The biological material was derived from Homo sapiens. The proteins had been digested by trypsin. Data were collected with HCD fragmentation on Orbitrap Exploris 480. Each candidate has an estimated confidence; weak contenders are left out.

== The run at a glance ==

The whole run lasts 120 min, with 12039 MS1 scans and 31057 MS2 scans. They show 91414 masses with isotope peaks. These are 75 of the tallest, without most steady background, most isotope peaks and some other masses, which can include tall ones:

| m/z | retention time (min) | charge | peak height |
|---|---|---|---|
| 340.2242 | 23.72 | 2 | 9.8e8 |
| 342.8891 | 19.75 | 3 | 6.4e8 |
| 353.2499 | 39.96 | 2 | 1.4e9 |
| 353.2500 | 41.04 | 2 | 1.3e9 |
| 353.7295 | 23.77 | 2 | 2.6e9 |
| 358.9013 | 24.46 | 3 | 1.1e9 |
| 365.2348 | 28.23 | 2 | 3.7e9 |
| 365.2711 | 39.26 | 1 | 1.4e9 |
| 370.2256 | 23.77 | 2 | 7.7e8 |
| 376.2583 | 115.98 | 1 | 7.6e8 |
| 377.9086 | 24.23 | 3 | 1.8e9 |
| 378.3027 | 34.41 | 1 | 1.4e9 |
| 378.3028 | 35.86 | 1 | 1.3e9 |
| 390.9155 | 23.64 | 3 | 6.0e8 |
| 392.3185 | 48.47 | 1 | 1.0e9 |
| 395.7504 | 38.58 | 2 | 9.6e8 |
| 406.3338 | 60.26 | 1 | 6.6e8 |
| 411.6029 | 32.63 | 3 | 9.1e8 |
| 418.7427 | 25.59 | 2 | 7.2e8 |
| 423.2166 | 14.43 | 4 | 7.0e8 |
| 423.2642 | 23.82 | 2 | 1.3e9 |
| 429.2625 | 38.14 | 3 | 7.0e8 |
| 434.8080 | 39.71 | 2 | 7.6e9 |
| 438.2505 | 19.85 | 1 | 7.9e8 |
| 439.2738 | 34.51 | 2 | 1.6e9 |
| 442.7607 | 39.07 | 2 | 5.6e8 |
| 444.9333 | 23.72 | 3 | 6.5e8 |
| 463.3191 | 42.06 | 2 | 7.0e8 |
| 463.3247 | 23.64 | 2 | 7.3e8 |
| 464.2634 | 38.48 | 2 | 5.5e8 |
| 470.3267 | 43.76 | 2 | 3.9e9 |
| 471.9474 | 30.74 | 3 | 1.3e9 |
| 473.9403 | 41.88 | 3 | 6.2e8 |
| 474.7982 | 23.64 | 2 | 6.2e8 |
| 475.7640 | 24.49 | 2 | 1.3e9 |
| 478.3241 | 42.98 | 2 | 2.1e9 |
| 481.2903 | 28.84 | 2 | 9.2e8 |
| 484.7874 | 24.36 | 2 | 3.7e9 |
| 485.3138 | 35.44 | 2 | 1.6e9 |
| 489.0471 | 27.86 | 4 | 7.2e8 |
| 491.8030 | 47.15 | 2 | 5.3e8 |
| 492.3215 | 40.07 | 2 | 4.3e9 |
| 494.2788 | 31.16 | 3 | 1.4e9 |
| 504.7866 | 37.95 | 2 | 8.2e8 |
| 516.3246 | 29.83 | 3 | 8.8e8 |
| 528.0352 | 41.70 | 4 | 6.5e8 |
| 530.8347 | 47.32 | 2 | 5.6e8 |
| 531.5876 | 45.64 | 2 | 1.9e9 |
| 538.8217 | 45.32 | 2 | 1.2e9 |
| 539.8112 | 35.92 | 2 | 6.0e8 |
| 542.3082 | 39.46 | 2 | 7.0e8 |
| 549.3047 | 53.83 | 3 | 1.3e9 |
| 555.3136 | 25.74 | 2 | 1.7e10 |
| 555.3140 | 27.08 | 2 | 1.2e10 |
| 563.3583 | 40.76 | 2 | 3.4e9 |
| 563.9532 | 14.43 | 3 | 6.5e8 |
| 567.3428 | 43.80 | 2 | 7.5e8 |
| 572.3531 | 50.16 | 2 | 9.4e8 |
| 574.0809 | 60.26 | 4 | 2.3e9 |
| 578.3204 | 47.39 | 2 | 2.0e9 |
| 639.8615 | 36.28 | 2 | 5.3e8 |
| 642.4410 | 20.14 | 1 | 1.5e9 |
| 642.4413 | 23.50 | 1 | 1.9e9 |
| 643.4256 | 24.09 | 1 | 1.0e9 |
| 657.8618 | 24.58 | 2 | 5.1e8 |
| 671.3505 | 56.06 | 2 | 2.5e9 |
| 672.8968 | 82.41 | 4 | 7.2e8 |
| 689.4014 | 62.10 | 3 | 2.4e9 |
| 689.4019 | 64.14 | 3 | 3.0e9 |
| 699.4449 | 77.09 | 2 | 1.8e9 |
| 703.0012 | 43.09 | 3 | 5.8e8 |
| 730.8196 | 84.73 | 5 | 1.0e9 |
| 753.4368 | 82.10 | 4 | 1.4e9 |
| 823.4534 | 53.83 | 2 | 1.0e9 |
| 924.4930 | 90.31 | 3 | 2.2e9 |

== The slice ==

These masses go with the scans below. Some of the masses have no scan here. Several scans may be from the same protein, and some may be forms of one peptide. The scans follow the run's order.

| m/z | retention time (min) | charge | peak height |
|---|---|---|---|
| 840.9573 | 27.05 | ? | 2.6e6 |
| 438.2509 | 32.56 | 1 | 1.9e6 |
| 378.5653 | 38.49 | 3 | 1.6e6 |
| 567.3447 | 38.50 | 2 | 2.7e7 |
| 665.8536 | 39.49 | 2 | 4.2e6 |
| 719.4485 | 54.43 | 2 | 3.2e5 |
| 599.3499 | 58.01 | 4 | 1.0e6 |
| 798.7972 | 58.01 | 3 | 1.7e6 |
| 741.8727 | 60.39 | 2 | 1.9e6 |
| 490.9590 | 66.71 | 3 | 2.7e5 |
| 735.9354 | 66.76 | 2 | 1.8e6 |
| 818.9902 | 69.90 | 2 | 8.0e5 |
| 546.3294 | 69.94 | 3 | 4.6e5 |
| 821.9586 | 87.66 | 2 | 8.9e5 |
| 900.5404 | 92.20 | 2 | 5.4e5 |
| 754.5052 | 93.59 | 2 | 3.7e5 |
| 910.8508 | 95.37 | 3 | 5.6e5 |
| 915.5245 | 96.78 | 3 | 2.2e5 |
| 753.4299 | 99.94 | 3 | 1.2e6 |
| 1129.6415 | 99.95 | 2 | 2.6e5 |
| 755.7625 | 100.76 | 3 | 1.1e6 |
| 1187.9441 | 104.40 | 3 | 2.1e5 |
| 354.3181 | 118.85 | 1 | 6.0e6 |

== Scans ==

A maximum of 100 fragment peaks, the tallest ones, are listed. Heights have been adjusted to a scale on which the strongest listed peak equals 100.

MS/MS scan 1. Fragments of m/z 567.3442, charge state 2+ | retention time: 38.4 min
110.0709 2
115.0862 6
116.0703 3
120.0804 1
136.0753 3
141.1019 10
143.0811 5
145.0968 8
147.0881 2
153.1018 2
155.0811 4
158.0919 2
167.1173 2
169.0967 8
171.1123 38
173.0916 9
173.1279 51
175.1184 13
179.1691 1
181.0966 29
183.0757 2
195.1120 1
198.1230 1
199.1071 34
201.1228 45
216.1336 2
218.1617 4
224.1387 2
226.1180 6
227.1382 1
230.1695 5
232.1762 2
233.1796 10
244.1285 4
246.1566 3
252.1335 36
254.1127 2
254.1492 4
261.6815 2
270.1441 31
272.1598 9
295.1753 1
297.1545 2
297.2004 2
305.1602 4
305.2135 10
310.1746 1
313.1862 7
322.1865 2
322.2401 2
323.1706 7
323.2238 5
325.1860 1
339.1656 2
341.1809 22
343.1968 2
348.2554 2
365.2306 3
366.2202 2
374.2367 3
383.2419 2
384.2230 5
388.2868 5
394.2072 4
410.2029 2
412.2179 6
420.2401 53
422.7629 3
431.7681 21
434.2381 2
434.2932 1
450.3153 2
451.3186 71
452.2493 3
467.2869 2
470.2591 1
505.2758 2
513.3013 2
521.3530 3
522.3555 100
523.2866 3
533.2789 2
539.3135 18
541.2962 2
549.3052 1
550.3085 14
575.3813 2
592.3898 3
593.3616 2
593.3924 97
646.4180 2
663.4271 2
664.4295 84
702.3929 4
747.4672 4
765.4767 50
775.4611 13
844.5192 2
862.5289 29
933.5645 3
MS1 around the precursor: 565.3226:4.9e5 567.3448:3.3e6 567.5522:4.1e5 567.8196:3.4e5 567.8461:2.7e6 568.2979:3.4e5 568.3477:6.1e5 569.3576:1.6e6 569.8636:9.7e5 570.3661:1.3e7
Rank 1: SLAPTAAAK[TMTpro]
Conf.: 0.99
Other contenders: -
Assignments: 115.0862 -> internal AA-CO; 141.1019 -> internal AP-CO; 143.0811 -> internal AA; 145.0968 -> internal TA-CO; 155.0811 -> internal TA-H2O; 169.0967 -> internal AP; 171.1123 -> internal PT-CO; 173.0916 -> internal TA; 173.1279 -> a2; 181.0966 -> internal PT-H2O; 199.1071 -> internal PT; 201.1228 -> b2; 226.1180 -> internal TAA-H2O; 244.1285 -> internal TAA; 252.1335 -> internal APT-H2O; 254.1492 -> b3-H2O; 270.1441 -> internal APT; 272.1598 -> b3; 305.2135 -> tag ion; 341.1809 -> internal APTA; 374.2367 -> y5-H2O++; 383.2419 -> y5++; 412.2179 -> internal PTAAA; 422.7629 -> y6-H2O++; 431.7681 -> y6++; 434.2932 -> y1-NH3; 451.3186 -> y1; 452.2493 -> b5-H2O; 467.2869 -> y7++; 470.2591 -> b5; 513.3013 -> a6; 522.3555 -> y2; 523.2866 -> b6-H2O; 541.2962 -> b6; 575.3813 -> y3-H2O; 593.3924 -> y3; 646.4180 -> y4-H2O; 664.4295 -> y4; 747.4672 -> y5-H2O; 765.4767 -> y5; 844.5192 -> y6-H2O; 862.5289 -> y6; 933.5645 -> y7

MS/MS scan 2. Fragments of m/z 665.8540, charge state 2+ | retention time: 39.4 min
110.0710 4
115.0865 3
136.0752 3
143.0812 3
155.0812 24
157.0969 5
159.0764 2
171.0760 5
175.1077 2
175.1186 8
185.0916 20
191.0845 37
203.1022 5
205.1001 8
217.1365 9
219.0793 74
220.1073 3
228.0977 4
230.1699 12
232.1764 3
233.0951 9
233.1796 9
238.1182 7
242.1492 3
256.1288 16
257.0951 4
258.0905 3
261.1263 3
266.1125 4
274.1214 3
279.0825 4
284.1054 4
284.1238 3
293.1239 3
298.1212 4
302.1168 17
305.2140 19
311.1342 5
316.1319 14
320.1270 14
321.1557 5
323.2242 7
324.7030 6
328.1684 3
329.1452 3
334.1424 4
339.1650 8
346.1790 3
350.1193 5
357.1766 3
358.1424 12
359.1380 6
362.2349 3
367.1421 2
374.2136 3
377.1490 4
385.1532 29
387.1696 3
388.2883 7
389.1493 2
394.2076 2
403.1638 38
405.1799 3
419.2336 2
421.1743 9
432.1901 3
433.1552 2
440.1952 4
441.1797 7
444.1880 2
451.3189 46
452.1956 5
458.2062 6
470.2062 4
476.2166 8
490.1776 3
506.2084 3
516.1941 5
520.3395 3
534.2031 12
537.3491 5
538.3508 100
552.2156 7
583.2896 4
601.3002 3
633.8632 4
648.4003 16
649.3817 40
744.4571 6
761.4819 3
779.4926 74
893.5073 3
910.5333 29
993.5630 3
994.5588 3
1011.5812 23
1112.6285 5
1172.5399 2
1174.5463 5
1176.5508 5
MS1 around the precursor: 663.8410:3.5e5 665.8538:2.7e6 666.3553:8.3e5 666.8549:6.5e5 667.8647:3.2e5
Rank 1: M[Oxidation]ATTMIQSK[TMTpro]
Conf.: 0.99
Other contenders: -
Assignments: 155.0812 -> b2-CH4SO; 175.1077 -> internal TT-CO; 185.0916 -> internal TT-H2O; 191.0845 -> a2; 203.1022 -> internal TT; 205.1001 -> internal TM-CO; 219.0793 -> b2; 233.0951 -> internal TM; 242.1492 -> internal IQ; 256.1288 -> b3-CH4SO; 302.1168 -> b3-H2O; 305.2140 -> tag ion; 316.1319 -> internal TTM-H2O; 320.1270 -> b3; 328.1684 -> internal TMI-H2O; 334.1424 -> internal TTM; 346.1790 -> internal TMI; 357.1766 -> b4-CH4SO; 403.1638 -> b4-H2O; 405.1799 -> internal ATTM; 421.1743 -> b4; 451.3189 -> y1; 520.3395 -> y2-H2O; 534.2031 -> b5-H2O; 538.3508 -> y2; 552.2156 -> b5; 601.3002 -> b6-CH4SO; 648.4003 -> y3-H2O; 649.3817 -> y3-NH3; 761.4819 -> y4-H2O; 779.4926 -> y4; 893.5073 -> y5-NH3; 910.5333 -> y5; 993.5630 -> y6-H2O; 994.5588 -> y6-NH3; 1011.5812 -> y6; 1112.6285 -> y7

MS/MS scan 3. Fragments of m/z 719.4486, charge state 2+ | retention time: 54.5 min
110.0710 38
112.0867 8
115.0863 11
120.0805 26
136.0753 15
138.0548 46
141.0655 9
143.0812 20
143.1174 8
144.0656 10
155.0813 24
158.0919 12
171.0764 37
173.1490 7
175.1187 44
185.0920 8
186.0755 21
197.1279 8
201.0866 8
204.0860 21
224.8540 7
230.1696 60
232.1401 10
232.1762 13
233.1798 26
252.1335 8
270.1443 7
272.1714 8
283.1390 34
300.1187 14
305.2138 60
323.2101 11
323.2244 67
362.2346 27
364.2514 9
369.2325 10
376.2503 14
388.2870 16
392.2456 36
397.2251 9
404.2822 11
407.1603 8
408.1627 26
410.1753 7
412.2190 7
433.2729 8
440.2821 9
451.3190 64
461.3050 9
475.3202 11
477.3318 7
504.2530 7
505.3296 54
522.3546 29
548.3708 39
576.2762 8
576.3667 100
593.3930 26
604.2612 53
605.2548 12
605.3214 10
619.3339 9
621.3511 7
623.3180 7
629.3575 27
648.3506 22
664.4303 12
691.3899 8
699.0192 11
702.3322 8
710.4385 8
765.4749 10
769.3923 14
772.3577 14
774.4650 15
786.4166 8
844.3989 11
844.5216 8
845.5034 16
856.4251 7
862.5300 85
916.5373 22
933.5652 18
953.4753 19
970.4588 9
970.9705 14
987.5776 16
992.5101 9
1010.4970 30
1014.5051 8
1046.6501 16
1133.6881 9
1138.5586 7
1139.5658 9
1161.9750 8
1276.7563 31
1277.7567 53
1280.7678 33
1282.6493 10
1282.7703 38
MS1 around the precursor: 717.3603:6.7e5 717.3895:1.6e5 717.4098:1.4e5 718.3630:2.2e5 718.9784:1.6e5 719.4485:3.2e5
Against scan 1, the neutral mass is about 304.21 Da heavier. Shared peaks include that scan's y1, y2, y3, y4, y5, y6 and y7. Shifted by that mass: scan 1's b2 to 505.3296, b3 to 576.3667, b5 to 774.4650, b6 to 845.5034.
Rank 1: [TMTpro]-SLAPTAAAK[TMTpro]
Conf.: 0.99
Other contenders: -
Assignments: 252.1335 -> internal APT-H2O; 270.1443 -> internal APT; 305.2138 -> tag ion; 364.2514 -> a1; 392.2456 -> b1; 412.2190 -> internal PTAAA; 451.3190 -> y1; 477.3318 -> a2; 505.3296 -> b2; 522.3546 -> y2; 548.3708 -> a3; 576.3667 -> b3; 593.3930 -> y3; 664.4303 -> y4; 710.4385 -> p-H2O++; 765.4749 -> y5; 774.4650 -> b5; 844.5216 -> y6-H2O; 845.5034 -> b6; 862.5300 -> y6; 916.5373 -> b7; 933.5652 -> y7; 987.5776 -> b8; 1046.6501 -> y8

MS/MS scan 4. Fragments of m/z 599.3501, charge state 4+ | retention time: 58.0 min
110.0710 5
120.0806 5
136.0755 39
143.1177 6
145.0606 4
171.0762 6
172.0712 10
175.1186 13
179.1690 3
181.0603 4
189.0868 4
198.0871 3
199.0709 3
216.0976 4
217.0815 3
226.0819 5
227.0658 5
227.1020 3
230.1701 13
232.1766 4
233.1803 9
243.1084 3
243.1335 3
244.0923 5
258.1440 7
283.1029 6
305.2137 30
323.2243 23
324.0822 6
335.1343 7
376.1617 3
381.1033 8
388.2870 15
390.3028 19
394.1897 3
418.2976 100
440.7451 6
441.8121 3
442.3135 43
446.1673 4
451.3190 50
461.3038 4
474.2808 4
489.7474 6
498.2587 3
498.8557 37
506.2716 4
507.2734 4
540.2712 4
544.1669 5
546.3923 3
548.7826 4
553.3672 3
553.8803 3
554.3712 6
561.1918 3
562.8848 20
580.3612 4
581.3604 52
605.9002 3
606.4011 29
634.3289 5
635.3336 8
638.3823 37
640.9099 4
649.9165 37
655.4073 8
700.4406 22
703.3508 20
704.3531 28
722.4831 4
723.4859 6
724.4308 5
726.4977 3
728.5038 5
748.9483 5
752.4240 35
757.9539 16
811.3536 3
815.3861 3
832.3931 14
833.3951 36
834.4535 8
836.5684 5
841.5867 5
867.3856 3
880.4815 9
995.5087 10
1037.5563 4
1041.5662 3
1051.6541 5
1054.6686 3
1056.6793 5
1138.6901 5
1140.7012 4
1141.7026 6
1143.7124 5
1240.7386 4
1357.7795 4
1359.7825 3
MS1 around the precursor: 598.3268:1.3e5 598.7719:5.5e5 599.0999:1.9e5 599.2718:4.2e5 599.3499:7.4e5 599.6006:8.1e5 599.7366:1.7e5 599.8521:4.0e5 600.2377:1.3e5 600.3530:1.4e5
Rank 1: [TMTpro]-IYGNQDTSSQLK[TMTpro]K[TMTpro]
Conf.: 0.99
Other contenders: -
Assignments: 136.0755 -> Y immonium; 171.0762 -> internal TS-H2O; 172.0712 -> internal GN; 189.0868 -> internal TS; 198.0871 -> internal SQ-H2O; 199.0709 -> internal DT-H2O; 216.0976 -> internal SQ; 217.0815 -> internal DT; 243.1084 -> internal NQ; 244.0923 -> internal QD; 305.2137 -> tag ion; 335.1343 -> internal YGN; 390.3028 -> a1; 418.2976 -> b1; 442.3135 -> y2++; 451.3190 -> y1; 498.8557 -> y3++; 546.3923 -> internal LK[TMTpro]; 553.3672 -> a2; 554.3712 -> y4-NH3++; 562.8848 -> y4++; 581.3604 -> b2; 606.4011 -> y5++; 638.3823 -> b3; 640.9099 -> y6-H2O++; 649.9165 -> y6++; 700.4406 -> y7++; 724.4308 -> a4; 748.9483 -> y8-H2O++; 752.4240 -> b4; 757.9539 -> y8++; 880.4815 -> b5; 995.5087 -> b6

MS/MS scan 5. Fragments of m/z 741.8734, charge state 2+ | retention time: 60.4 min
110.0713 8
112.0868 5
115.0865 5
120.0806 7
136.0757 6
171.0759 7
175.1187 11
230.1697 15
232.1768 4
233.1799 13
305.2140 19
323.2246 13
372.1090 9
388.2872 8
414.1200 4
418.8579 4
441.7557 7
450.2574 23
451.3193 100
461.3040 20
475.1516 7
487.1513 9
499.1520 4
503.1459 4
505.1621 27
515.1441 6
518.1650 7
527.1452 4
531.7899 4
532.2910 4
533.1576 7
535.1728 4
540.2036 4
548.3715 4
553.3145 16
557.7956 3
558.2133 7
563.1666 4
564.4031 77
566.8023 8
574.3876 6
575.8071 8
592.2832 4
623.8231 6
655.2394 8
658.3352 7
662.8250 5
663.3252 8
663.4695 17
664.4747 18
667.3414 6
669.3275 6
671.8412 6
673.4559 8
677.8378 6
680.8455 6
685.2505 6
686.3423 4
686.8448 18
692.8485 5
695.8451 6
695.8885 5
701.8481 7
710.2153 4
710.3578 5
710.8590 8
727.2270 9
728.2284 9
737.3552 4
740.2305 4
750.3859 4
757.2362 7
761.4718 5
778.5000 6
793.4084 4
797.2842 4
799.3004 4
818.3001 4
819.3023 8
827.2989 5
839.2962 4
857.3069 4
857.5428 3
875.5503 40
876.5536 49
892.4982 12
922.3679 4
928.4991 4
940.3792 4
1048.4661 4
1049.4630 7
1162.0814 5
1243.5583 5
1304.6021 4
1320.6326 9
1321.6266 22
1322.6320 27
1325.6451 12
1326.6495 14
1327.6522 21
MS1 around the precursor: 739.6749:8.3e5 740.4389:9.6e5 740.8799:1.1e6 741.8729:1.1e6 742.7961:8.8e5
Rank 1: none found

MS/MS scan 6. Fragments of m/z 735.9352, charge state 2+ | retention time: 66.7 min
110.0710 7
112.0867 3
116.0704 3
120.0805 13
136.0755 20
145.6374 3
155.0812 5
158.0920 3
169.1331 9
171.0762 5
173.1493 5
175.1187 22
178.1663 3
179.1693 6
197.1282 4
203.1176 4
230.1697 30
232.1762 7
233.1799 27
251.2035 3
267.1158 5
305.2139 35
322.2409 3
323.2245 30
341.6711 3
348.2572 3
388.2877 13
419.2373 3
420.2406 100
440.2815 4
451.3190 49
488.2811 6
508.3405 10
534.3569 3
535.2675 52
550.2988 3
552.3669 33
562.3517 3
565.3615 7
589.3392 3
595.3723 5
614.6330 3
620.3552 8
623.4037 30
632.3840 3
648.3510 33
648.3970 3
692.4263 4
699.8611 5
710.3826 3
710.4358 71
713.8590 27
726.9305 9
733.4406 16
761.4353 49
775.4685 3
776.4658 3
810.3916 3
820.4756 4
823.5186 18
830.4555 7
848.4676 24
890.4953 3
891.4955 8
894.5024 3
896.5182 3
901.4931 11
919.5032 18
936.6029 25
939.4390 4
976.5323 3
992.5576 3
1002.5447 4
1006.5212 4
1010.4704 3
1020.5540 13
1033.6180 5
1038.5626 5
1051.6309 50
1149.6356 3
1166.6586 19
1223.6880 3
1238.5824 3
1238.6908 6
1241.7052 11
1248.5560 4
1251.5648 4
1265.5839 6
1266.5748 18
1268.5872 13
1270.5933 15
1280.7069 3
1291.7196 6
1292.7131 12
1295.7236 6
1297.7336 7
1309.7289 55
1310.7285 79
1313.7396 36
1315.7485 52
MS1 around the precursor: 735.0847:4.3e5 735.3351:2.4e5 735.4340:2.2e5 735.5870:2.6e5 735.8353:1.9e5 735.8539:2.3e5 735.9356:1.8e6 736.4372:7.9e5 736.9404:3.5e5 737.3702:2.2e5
Rank 1: [TMTpro]-N[Deamidated]DLISATK[TMTpro]
Conf.: 0.99
Other contenders: -
Assignments: 305.2139 -> tag ion; 420.2406 -> b1; 451.3190 -> y1; 534.3569 -> y2-H2O; 535.2675 -> b2; 552.3669 -> y2; 620.3552 -> a3; 623.4037 -> y3; 648.3510 -> b3; 692.4263 -> y4-H2O; 710.4358 -> y4; 726.9305 -> p-H2O++; 733.4406 -> a4; 761.4353 -> b4; 820.4756 -> a5; 823.5186 -> y5; 830.4555 -> b5-H2O; 848.4676 -> b5; 901.4931 -> b6-H2O; 919.5032 -> b6; 936.6029 -> y6; 992.5576 -> a7; 1002.5447 -> b7-H2O; 1020.5540 -> b7; 1033.6180 -> y7-H2O; 1051.6309 -> y7

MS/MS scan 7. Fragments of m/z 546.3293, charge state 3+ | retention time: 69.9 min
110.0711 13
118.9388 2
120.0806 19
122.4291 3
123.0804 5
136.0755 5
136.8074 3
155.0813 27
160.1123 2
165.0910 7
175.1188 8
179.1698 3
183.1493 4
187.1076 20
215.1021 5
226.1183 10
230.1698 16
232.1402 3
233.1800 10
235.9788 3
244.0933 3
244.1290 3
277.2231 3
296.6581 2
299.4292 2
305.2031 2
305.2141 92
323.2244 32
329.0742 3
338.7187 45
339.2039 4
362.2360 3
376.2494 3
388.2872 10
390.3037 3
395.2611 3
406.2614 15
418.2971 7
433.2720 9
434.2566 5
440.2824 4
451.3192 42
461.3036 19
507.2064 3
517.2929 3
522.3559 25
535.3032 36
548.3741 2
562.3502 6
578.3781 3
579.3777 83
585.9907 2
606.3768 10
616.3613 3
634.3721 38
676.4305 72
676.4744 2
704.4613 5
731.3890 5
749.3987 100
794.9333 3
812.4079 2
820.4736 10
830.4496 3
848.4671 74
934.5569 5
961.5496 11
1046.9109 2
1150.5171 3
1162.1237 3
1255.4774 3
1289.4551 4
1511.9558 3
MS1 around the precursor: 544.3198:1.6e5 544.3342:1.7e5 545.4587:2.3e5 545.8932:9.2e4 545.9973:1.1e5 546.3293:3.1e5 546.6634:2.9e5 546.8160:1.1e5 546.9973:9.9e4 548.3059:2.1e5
Rank 1: [TMTpro]-TEVN[Deamidated]VLPGAK[TMTpro]
Conf.: 0.99
Other contenders: -
Assignments: 155.0813 -> internal PG; 187.1076 -> internal VN[Deamidated]-CO; 215.1021 -> internal VN[Deamidated]; 226.1183 -> internal PGA; 305.2141 -> tag ion; 338.7187 -> y4++; 339.2039 -> internal LPGA; 395.2611 -> y5++; 406.2614 -> b1; 451.3192 -> y1; 517.2929 -> b2-H2O; 522.3559 -> y2; 535.3032 -> b2; 562.3502 -> y3-NH3; 579.3777 -> y3; 606.3768 -> a3; 616.3613 -> y9++; 634.3721 -> b3; 676.4305 -> y4; 731.3890 -> b4-H2O; 749.3987 -> b4; 820.4736 -> a5; 830.4496 -> b5-H2O; 848.4671 -> b5; 961.5496 -> b6

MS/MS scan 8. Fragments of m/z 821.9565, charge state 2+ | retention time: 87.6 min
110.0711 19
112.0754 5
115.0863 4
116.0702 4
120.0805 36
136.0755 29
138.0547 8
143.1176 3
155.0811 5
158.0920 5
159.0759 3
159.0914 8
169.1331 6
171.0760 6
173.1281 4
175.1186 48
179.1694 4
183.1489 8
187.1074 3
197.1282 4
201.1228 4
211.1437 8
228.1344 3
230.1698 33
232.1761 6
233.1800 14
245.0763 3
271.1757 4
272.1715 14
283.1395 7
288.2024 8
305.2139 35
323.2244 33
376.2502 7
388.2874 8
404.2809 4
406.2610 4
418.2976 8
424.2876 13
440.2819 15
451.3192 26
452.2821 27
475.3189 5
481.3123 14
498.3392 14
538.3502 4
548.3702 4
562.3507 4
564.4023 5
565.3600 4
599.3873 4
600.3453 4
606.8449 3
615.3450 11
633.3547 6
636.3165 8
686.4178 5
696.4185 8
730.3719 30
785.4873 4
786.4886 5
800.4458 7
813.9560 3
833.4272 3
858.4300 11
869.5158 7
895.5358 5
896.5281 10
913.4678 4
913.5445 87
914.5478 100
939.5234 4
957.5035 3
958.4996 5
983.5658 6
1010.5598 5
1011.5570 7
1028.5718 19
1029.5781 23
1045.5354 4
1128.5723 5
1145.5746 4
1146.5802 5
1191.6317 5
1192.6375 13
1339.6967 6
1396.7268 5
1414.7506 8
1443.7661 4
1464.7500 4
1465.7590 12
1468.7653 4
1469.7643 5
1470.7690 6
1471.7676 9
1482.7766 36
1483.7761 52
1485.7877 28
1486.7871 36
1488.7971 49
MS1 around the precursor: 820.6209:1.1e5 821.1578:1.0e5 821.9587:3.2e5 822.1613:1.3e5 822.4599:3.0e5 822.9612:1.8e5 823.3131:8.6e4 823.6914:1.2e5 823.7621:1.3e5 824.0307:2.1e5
Rank 1: [TMTpro]-FYN[Deamidated]QVSTPLLR
Conf.: 0.99
Other contenders: -
Assignments: 120.0805 -> F immonium; 136.0755 -> Y immonium; 158.0920 -> y1-NH3; 175.1186 -> y1; 271.1757 -> y2-NH3; 288.2024 -> y2; 305.2139 -> tag ion; 424.2876 -> a1; 452.2821 -> b1; 481.3123 -> y4-NH3; 498.3392 -> y4; 599.3873 -> y5; 615.3450 -> b2; 686.4178 -> y6; 730.3719 -> b3; 785.4873 -> y7; 858.4300 -> b4; 895.5358 -> y8-H2O; 913.5445 -> y8; 914.5478 -> y8 M+1; 957.5035 -> b5; 1010.5598 -> y9-H2O; 1028.5718 -> y9; 1029.5781 -> y9 M+1; 1145.5746 -> b7; 1146.5802 -> b7 M+1; 1191.6317 -> y10

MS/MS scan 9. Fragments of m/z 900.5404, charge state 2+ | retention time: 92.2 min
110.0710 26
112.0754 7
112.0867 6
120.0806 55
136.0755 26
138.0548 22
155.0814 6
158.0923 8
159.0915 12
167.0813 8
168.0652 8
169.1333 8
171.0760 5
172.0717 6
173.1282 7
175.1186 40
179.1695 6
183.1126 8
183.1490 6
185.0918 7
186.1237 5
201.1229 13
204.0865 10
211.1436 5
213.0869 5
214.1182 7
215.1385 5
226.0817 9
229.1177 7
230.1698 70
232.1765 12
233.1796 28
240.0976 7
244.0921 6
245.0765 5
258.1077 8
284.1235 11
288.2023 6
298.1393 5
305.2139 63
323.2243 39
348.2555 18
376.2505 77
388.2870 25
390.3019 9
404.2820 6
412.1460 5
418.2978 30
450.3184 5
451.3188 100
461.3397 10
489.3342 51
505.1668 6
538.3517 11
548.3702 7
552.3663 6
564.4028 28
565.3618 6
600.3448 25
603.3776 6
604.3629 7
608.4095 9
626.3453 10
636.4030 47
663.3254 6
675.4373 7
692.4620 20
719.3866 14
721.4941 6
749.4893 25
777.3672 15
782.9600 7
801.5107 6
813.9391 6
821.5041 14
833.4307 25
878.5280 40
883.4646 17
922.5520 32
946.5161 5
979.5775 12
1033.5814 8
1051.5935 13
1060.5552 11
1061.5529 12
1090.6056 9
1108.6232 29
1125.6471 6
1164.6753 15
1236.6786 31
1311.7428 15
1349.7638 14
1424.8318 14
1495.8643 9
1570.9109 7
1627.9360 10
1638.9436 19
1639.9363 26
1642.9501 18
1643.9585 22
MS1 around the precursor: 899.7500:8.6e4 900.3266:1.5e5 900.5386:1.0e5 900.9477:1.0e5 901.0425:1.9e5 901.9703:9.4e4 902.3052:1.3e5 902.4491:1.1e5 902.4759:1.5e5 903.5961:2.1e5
Rank 1: [TMTpro]-ALFLETEQLK[TMTpro]
Conf.: 0.99
Other contenders: -
Assignments: 120.0806 -> F immonium; 240.0976 -> internal EQ-H2O; 258.1077 -> internal EQ; 305.2139 -> tag ion; 348.2555 -> a1; 376.2505 -> b1; 451.3188 -> y1; 461.3397 -> a2; 489.3342 -> b2; 564.4028 -> y2; 608.4095 -> a3; 636.4030 -> b3; 675.4373 -> y3-NH3; 692.4620 -> y3; 721.4941 -> a4; 749.4893 -> b4; 821.5041 -> y4; 878.5280 -> b5; 922.5520 -> y5; 979.5775 -> b6; 1033.5814 -> y6-H2O; 1051.5935 -> y6; 1090.6056 -> b7-H2O; 1108.6232 -> b7; 1164.6753 -> y7; 1236.6786 -> b8; 1311.7428 -> y8; 1349.7638 -> b9; 1424.8318 -> y9

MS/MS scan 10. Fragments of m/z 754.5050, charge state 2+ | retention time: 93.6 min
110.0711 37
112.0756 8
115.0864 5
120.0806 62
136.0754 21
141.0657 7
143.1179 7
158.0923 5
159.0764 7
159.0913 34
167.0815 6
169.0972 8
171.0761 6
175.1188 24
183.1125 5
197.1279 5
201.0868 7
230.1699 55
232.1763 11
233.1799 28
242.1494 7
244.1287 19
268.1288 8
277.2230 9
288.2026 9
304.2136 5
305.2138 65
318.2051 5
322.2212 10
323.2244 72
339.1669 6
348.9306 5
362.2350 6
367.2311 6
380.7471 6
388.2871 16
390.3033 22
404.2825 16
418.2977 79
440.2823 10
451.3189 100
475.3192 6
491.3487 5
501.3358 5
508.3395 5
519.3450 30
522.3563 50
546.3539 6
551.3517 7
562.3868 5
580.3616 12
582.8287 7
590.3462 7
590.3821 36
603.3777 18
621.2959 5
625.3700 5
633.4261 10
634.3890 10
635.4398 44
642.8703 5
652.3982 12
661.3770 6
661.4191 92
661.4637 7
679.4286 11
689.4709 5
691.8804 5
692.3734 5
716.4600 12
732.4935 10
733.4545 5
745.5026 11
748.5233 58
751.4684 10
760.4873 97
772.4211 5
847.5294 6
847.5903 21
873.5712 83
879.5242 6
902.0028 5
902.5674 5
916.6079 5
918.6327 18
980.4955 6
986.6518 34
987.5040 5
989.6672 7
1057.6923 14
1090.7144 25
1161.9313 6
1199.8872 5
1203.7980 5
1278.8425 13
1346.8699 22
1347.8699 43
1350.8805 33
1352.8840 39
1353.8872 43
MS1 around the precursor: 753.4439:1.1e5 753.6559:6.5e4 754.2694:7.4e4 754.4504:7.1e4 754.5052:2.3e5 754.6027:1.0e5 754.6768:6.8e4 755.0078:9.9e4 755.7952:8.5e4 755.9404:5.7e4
Rank 1: [TMTpro]-LTAAVLLAK[TMTpro]
Conf.: 0.99
Other contenders: -
Assignments: 242.1494 -> internal AAV; 244.1287 -> internal TAA; 305.2138 -> tag ion; 390.3033 -> a1; 418.2977 -> b1; 451.3189 -> y1; 491.3487 -> a2; 501.3358 -> b2-H2O; 519.3450 -> b2; 522.3563 -> y2; 562.3868 -> a3; 590.3821 -> b3; 633.4261 -> a4; 635.4398 -> y3; 661.4191 -> b4; 732.4935 -> a5; 745.5026 -> p-H2O++; 748.5233 -> y4; 760.4873 -> b5; 847.5903 -> y5; 873.5712 -> b6; 918.6327 -> y6; 986.6518 -> b7; 989.6672 -> y7; 1057.6923 -> b8; 1090.7144 -> y8

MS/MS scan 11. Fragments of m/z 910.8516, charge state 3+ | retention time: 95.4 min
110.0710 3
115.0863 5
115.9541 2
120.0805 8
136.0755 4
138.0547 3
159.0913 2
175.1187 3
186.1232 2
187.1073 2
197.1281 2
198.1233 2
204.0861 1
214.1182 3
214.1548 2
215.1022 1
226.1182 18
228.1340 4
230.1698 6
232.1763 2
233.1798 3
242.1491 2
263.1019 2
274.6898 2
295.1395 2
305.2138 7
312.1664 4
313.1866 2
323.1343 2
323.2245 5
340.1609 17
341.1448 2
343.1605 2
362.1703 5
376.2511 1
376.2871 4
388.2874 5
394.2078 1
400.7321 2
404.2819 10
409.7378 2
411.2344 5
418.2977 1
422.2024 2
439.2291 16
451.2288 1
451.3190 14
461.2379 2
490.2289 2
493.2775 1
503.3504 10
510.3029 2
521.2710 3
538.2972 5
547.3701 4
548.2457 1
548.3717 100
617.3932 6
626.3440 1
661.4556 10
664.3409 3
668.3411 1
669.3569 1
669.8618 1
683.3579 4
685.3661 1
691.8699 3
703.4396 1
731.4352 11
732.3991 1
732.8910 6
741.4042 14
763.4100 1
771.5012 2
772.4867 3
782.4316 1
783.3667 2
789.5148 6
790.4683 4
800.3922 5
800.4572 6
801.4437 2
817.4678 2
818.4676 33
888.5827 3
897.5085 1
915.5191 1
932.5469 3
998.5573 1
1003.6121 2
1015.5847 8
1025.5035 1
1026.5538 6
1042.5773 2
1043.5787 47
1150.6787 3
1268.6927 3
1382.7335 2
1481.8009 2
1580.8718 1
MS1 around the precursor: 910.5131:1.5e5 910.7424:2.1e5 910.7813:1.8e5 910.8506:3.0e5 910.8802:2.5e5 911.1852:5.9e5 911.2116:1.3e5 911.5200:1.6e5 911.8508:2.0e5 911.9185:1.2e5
Rank 1: [TMTpro]-VVNNSPQPQNVVFDVQIPK[TMTpro]
Conf.: 0.99
Other contenders: -
Assignments: 120.0805 -> F immonium; 186.1232 -> internal VN-CO; 187.1073 -> internal DV-CO; 198.1233 -> internal PQ-CO; 214.1182 -> internal VN; 214.1548 -> internal QI-CO; 215.1022 -> internal DV; 226.1182 -> internal PQ; 228.1340 -> internal VQ; 242.1491 -> internal QI; 263.1019 -> internal FD; 274.6898 -> y2++; 305.2138 -> tag ion; 313.1866 -> internal NVV; 340.1609 -> internal PQN; 343.1605 -> internal DVQ; 362.1703 -> internal VFD; 376.2871 -> a1; 404.2819 -> b1; 439.2291 -> internal PQNV; 451.2288 -> internal PQPQ; 451.3190 -> y1; 461.2379 -> internal VVFD; 490.2289 -> internal FDVQ; 503.3504 -> b2; 538.2972 -> internal PQNVV; 548.3717 -> y2; 617.3932 -> b3; 661.4556 -> y3; 664.3409 -> internal PQPQNV; 685.3661 -> internal PQNVVF; 703.4396 -> a4; 731.4352 -> b4; 771.5012 -> y4-H2O; 772.4867 -> y4-NH3; 789.5148 -> y4; 790.4683 -> a5; 800.4572 -> b5-H2O; 801.4437 -> b5-NH3; 818.4676 -> b5; 888.5827 -> y5; 897.5085 -> b6-H2O; 915.5191 -> b6; 1003.6121 -> y6; 1015.5847 -> a7; 1026.5538 -> b7-NH3; 1043.5787 -> b7; 1150.6787 -> y7; 1268.6927 -> b9; 1382.7335 -> b10; 1481.8009 -> b11; 1580.8718 -> b12

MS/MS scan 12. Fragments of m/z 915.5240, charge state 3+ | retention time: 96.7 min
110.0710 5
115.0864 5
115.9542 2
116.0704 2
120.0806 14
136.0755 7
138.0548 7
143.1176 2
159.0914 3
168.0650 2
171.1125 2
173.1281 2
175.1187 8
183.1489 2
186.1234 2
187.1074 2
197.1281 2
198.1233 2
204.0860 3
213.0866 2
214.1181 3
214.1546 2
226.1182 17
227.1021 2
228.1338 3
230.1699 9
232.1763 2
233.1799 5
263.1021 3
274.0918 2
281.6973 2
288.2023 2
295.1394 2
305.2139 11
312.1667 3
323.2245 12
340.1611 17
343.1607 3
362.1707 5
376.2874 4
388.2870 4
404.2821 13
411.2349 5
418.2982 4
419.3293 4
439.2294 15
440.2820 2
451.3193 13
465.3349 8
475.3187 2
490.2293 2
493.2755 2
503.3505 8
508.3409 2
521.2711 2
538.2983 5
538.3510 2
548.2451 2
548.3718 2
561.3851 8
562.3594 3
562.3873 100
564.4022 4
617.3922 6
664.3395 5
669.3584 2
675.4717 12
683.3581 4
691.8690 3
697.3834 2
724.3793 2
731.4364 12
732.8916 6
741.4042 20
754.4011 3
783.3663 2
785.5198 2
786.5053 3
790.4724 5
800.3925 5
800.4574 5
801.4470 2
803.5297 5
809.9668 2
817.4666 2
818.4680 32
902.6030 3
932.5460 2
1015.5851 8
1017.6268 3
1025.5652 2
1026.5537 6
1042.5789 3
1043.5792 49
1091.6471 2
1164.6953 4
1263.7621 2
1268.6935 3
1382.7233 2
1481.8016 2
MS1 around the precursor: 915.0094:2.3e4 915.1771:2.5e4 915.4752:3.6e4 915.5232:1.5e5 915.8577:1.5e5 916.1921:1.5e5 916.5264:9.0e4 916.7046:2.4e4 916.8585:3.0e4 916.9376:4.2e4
Rank 1: unknown

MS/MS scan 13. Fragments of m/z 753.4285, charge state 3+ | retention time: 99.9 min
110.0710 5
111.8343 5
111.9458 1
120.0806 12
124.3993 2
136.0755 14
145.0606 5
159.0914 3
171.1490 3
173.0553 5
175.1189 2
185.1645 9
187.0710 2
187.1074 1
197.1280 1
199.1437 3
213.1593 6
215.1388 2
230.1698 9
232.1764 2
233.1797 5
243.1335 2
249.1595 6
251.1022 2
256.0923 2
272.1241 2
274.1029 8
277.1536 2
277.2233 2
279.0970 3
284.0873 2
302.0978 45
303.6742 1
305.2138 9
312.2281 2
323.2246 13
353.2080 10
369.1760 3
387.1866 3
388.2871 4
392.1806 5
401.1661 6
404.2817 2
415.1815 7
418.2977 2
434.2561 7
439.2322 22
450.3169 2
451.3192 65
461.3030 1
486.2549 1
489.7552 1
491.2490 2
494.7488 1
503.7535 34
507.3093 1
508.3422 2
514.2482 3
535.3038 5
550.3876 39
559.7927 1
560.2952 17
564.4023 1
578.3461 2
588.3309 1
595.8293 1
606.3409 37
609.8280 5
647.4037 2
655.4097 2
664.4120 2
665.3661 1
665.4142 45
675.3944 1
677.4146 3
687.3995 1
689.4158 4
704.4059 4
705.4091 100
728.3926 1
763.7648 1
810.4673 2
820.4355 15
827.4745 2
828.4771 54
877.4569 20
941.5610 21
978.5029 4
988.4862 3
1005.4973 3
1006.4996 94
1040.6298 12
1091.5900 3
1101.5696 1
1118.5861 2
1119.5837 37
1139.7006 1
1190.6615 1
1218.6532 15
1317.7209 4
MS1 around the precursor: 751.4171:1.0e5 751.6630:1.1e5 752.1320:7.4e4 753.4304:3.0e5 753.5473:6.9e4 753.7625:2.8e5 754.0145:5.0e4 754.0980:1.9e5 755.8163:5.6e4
Rank 1: [TMTpro]-ETAVDGELVVLYDVK[TMTpro]
Conf.: 0.99
Other contenders: -
Assignments: 136.0755 -> Y immonium; 145.0606 -> internal DG-CO; 171.1490 -> internal VV-CO; 173.0553 -> internal DG; 185.1645 -> internal LV-CO; 187.0710 -> internal GE; 199.1437 -> internal VV; 213.1593 -> internal LV; 215.1388 -> internal EL-CO; 243.1335 -> internal EL; 249.1595 -> internal LY-CO; 251.1022 -> internal YD-CO; 272.1241 -> internal VDG; 277.1536 -> internal LY; 279.0970 -> internal YD; 284.0873 -> internal DGE-H2O; 302.0978 -> internal DGE; 305.2138 -> tag ion; 312.2281 -> internal LVV; 387.1866 -> internal TAVD; 392.1806 -> internal LYD; 401.1661 -> internal VDGE; 415.1815 -> internal DGEL; 434.2561 -> b1; 451.3192 -> y1; 491.2490 -> internal VLYD; 507.3093 -> a2; 535.3038 -> b2; 550.3876 -> y2; 578.3461 -> a3; 588.3309 -> b3-H2O; 606.3409 -> b3; 647.4037 -> y3-H2O; 665.4142 -> y3; 677.4146 -> a4; 687.3995 -> b4-H2O; 705.4091 -> b4; 810.4673 -> y4-H2O; 820.4355 -> b5; 828.4771 -> y4; 877.4569 -> b6; 941.5610 -> y5; 978.5029 -> a7; 988.4862 -> b7-H2O; 1006.4996 -> b7; 1040.6298 -> y6; 1091.5900 -> a8; 1101.5696 -> b8-H2O; 1119.5837 -> b8; 1139.7006 -> y7; 1190.6615 -> a9; 1218.6532 -> b9; 1317.7209 -> b10

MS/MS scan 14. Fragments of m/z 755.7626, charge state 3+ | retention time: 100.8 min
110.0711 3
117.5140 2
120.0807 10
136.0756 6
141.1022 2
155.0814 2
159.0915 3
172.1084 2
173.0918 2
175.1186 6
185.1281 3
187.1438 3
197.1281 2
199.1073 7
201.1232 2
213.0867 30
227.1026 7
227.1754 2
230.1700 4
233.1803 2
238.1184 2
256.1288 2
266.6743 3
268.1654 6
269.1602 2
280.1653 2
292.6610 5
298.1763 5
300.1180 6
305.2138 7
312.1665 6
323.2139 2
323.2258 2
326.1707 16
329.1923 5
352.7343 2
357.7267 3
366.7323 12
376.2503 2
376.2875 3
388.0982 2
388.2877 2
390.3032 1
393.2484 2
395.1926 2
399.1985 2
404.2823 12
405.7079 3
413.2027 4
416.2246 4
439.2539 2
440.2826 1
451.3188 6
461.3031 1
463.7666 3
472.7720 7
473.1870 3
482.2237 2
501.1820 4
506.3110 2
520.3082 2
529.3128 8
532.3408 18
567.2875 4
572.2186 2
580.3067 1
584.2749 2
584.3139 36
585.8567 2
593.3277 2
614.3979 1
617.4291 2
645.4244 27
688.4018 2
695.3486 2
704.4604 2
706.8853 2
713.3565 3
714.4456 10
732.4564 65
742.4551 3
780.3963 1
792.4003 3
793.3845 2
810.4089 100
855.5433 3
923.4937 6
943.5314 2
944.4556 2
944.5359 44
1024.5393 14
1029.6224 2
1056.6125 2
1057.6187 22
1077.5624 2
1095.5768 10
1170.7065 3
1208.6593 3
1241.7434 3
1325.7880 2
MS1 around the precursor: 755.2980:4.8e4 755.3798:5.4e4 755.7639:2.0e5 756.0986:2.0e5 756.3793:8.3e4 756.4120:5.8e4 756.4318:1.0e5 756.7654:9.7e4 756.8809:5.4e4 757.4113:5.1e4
Rank 1: [TMTpro]-VQLSPDLLATLPEPASPGR
Conf.: 0.99
Other contenders: -
Assignments: 155.0814 -> internal PG; 173.0918 -> internal AT; 175.1186 -> y1; 185.1281 -> internal LA; 199.1073 -> internal PE-CO; 201.1232 -> internal LS; 213.0867 -> internal PD; 227.1026 -> internal PE; 227.1754 -> internal LL; 238.1184 -> internal PAS-H2O; 256.1288 -> internal PAS; 280.1653 -> internal LSP-H2O; 292.6610 -> y6++; 298.1763 -> internal LSP; 300.1180 -> internal SPD; 305.2138 -> tag ion; 312.1665 -> y3-NH3; 326.1707 -> internal PDL; 329.1923 -> y3; 376.2875 -> a1; 395.1926 -> internal PEPA; 399.1985 -> y4-NH3; 404.2823 -> b1; 405.7079 -> y8++; 413.2027 -> internal LSPD; 416.2246 -> y4; 439.2539 -> internal PDLL; 482.2237 -> internal PEPAS; 532.3408 -> b2; 567.2875 -> y6-NH3; 584.3139 -> y6; 617.4291 -> a3; 645.4244 -> b3; 695.3486 -> y7-H2O; 704.4604 -> a4; 713.3565 -> y7; 714.4456 -> b4-H2O; 732.4564 -> b4; 792.4003 -> y8-H2O; 793.3845 -> y8-NH3; 810.4089 -> y8; 923.4937 -> y9; 944.5359 -> b6; 1024.5393 -> y10; 1029.6224 -> a7; 1057.6187 -> b7; 1077.5624 -> y11-H2O; 1095.5768 -> y11; 1170.7065 -> b8; 1208.6593 -> y12; 1241.7434 -> b9

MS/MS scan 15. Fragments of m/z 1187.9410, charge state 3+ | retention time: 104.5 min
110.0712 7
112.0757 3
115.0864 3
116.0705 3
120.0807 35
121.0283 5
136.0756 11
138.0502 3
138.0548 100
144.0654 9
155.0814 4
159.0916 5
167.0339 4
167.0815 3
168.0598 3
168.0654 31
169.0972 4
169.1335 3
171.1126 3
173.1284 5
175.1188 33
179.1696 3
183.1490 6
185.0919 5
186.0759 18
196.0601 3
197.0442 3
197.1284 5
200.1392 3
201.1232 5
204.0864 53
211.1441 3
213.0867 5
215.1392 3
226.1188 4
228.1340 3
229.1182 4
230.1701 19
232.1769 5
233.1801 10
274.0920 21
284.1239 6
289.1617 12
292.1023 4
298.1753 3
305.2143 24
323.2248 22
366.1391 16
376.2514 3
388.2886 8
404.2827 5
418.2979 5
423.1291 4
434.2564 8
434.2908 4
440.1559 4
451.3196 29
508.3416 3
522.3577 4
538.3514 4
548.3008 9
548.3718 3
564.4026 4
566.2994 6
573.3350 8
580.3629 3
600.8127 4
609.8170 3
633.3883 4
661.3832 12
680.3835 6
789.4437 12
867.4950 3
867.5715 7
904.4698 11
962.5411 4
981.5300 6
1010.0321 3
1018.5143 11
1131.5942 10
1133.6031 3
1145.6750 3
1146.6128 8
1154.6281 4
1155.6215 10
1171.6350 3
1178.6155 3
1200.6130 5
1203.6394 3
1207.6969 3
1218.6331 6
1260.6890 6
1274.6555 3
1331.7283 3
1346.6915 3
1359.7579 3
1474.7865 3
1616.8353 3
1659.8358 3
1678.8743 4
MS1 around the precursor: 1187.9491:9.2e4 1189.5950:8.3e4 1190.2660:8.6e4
Rank 1: [TMTpro]-ENIQDNISLFSLGM[Oxidation]GFDVDYDFLK[TMTpro]R selected as M+1
Conf.: 0.99
Other contenders: -
Assignments: 120.0807 -> F immonium; 136.0756 -> Y immonium; 175.1188 -> y1; 305.2143 -> tag ion; 434.2564 -> b1; 434.2908 -> y4++; 548.3008 -> b2; 573.3350 -> y6++; 633.3883 -> a3; 661.3832 -> b3; 680.3835 -> y8++; 789.4437 -> b4; 867.5715 -> y4; 904.4698 -> b5; 1018.5143 -> b6; 1131.5942 -> b7; 1145.6750 -> y6; 1200.6130 -> b8-H2O; 1218.6331 -> b8; 1260.6890 -> y7; 1359.7579 -> y8; 1474.7865 -> y9

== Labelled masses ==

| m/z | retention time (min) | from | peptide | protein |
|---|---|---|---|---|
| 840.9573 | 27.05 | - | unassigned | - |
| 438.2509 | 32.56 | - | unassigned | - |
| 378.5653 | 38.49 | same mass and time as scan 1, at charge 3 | SLAPTAAAK[TMTpro] | ITIH2 |
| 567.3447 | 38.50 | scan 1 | SLAPTAAAK[TMTpro] | ITIH2 |
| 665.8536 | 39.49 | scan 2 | M[Oxidation]ATTMIQSK[TMTpro] | ITIH2 |
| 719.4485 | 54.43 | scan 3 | [TMTpro]-SLAPTAAAK[TMTpro] | ITIH2 |
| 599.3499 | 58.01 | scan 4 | [TMTpro]-IYGNQDTSSQLK[TMTpro]K[TMTpro] | ITIH2 |
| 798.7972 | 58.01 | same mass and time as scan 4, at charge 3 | [TMTpro]-IYGNQDTSSQLK[TMTpro]K[TMTpro] | ITIH2 |
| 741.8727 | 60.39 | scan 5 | unassigned | - |
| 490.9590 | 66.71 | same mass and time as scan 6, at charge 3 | [TMTpro]-N[Deamidated]DLISATK[TMTpro] | ITIH2 (or a close relative) |
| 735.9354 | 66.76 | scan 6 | [TMTpro]-N[Deamidated]DLISATK[TMTpro] | ITIH2 (or a close relative) |
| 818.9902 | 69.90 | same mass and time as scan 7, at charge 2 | [TMTpro]-TEVN[Deamidated]VLPGAK[TMTpro] | ITIH2 |
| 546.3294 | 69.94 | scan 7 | [TMTpro]-TEVN[Deamidated]VLPGAK[TMTpro] | ITIH2 |
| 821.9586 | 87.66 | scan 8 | [TMTpro]-FYN[Deamidated]QVSTPLLR | ITIH2 |
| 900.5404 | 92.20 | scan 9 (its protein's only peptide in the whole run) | [TMTpro]-ALFLETEQLK[TMTpro] | ALCAM (rests on one peptide) |
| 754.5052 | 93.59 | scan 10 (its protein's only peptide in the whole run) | [TMTpro]-LTAAVLLAK[TMTpro] | PGM2L1 (rests on one peptide) |
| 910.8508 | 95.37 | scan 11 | [TMTpro]-VVNNSPQPQNVVFDVQIPK[TMTpro] | ITIH2 |
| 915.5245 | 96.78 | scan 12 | unassigned | - |
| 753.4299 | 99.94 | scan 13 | [TMTpro]-ETAVDGELVVLYDVK[TMTpro] | ITIH2 |
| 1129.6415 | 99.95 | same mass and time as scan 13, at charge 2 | [TMTpro]-ETAVDGELVVLYDVK[TMTpro] | ITIH2 |
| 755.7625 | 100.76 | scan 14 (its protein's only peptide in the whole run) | [TMTpro]-VQLSPDLLATLPEPASPGR | HGFAC (rests on one peptide) |
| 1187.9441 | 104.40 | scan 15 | [TMTpro]-ENIQDNISLFSLGM[Oxidation]GFDVDYDFLK[TMTpro]R selected as M+1 | ITIH2 |
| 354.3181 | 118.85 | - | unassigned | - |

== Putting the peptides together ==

- Scans 1, 2, 3, 4, 6, 7, 8, 11, 13 and 15: 9 peptides of Inter-alpha-trypsin inhibitor heavy chain H2 (ITIH2, P19823). These scans cover residues 85-112, 167-176, 266-280, 360-367, 440-464, 476-499 and 597-605 of its 946 residues. 1 of the peptides could also come from a close relative.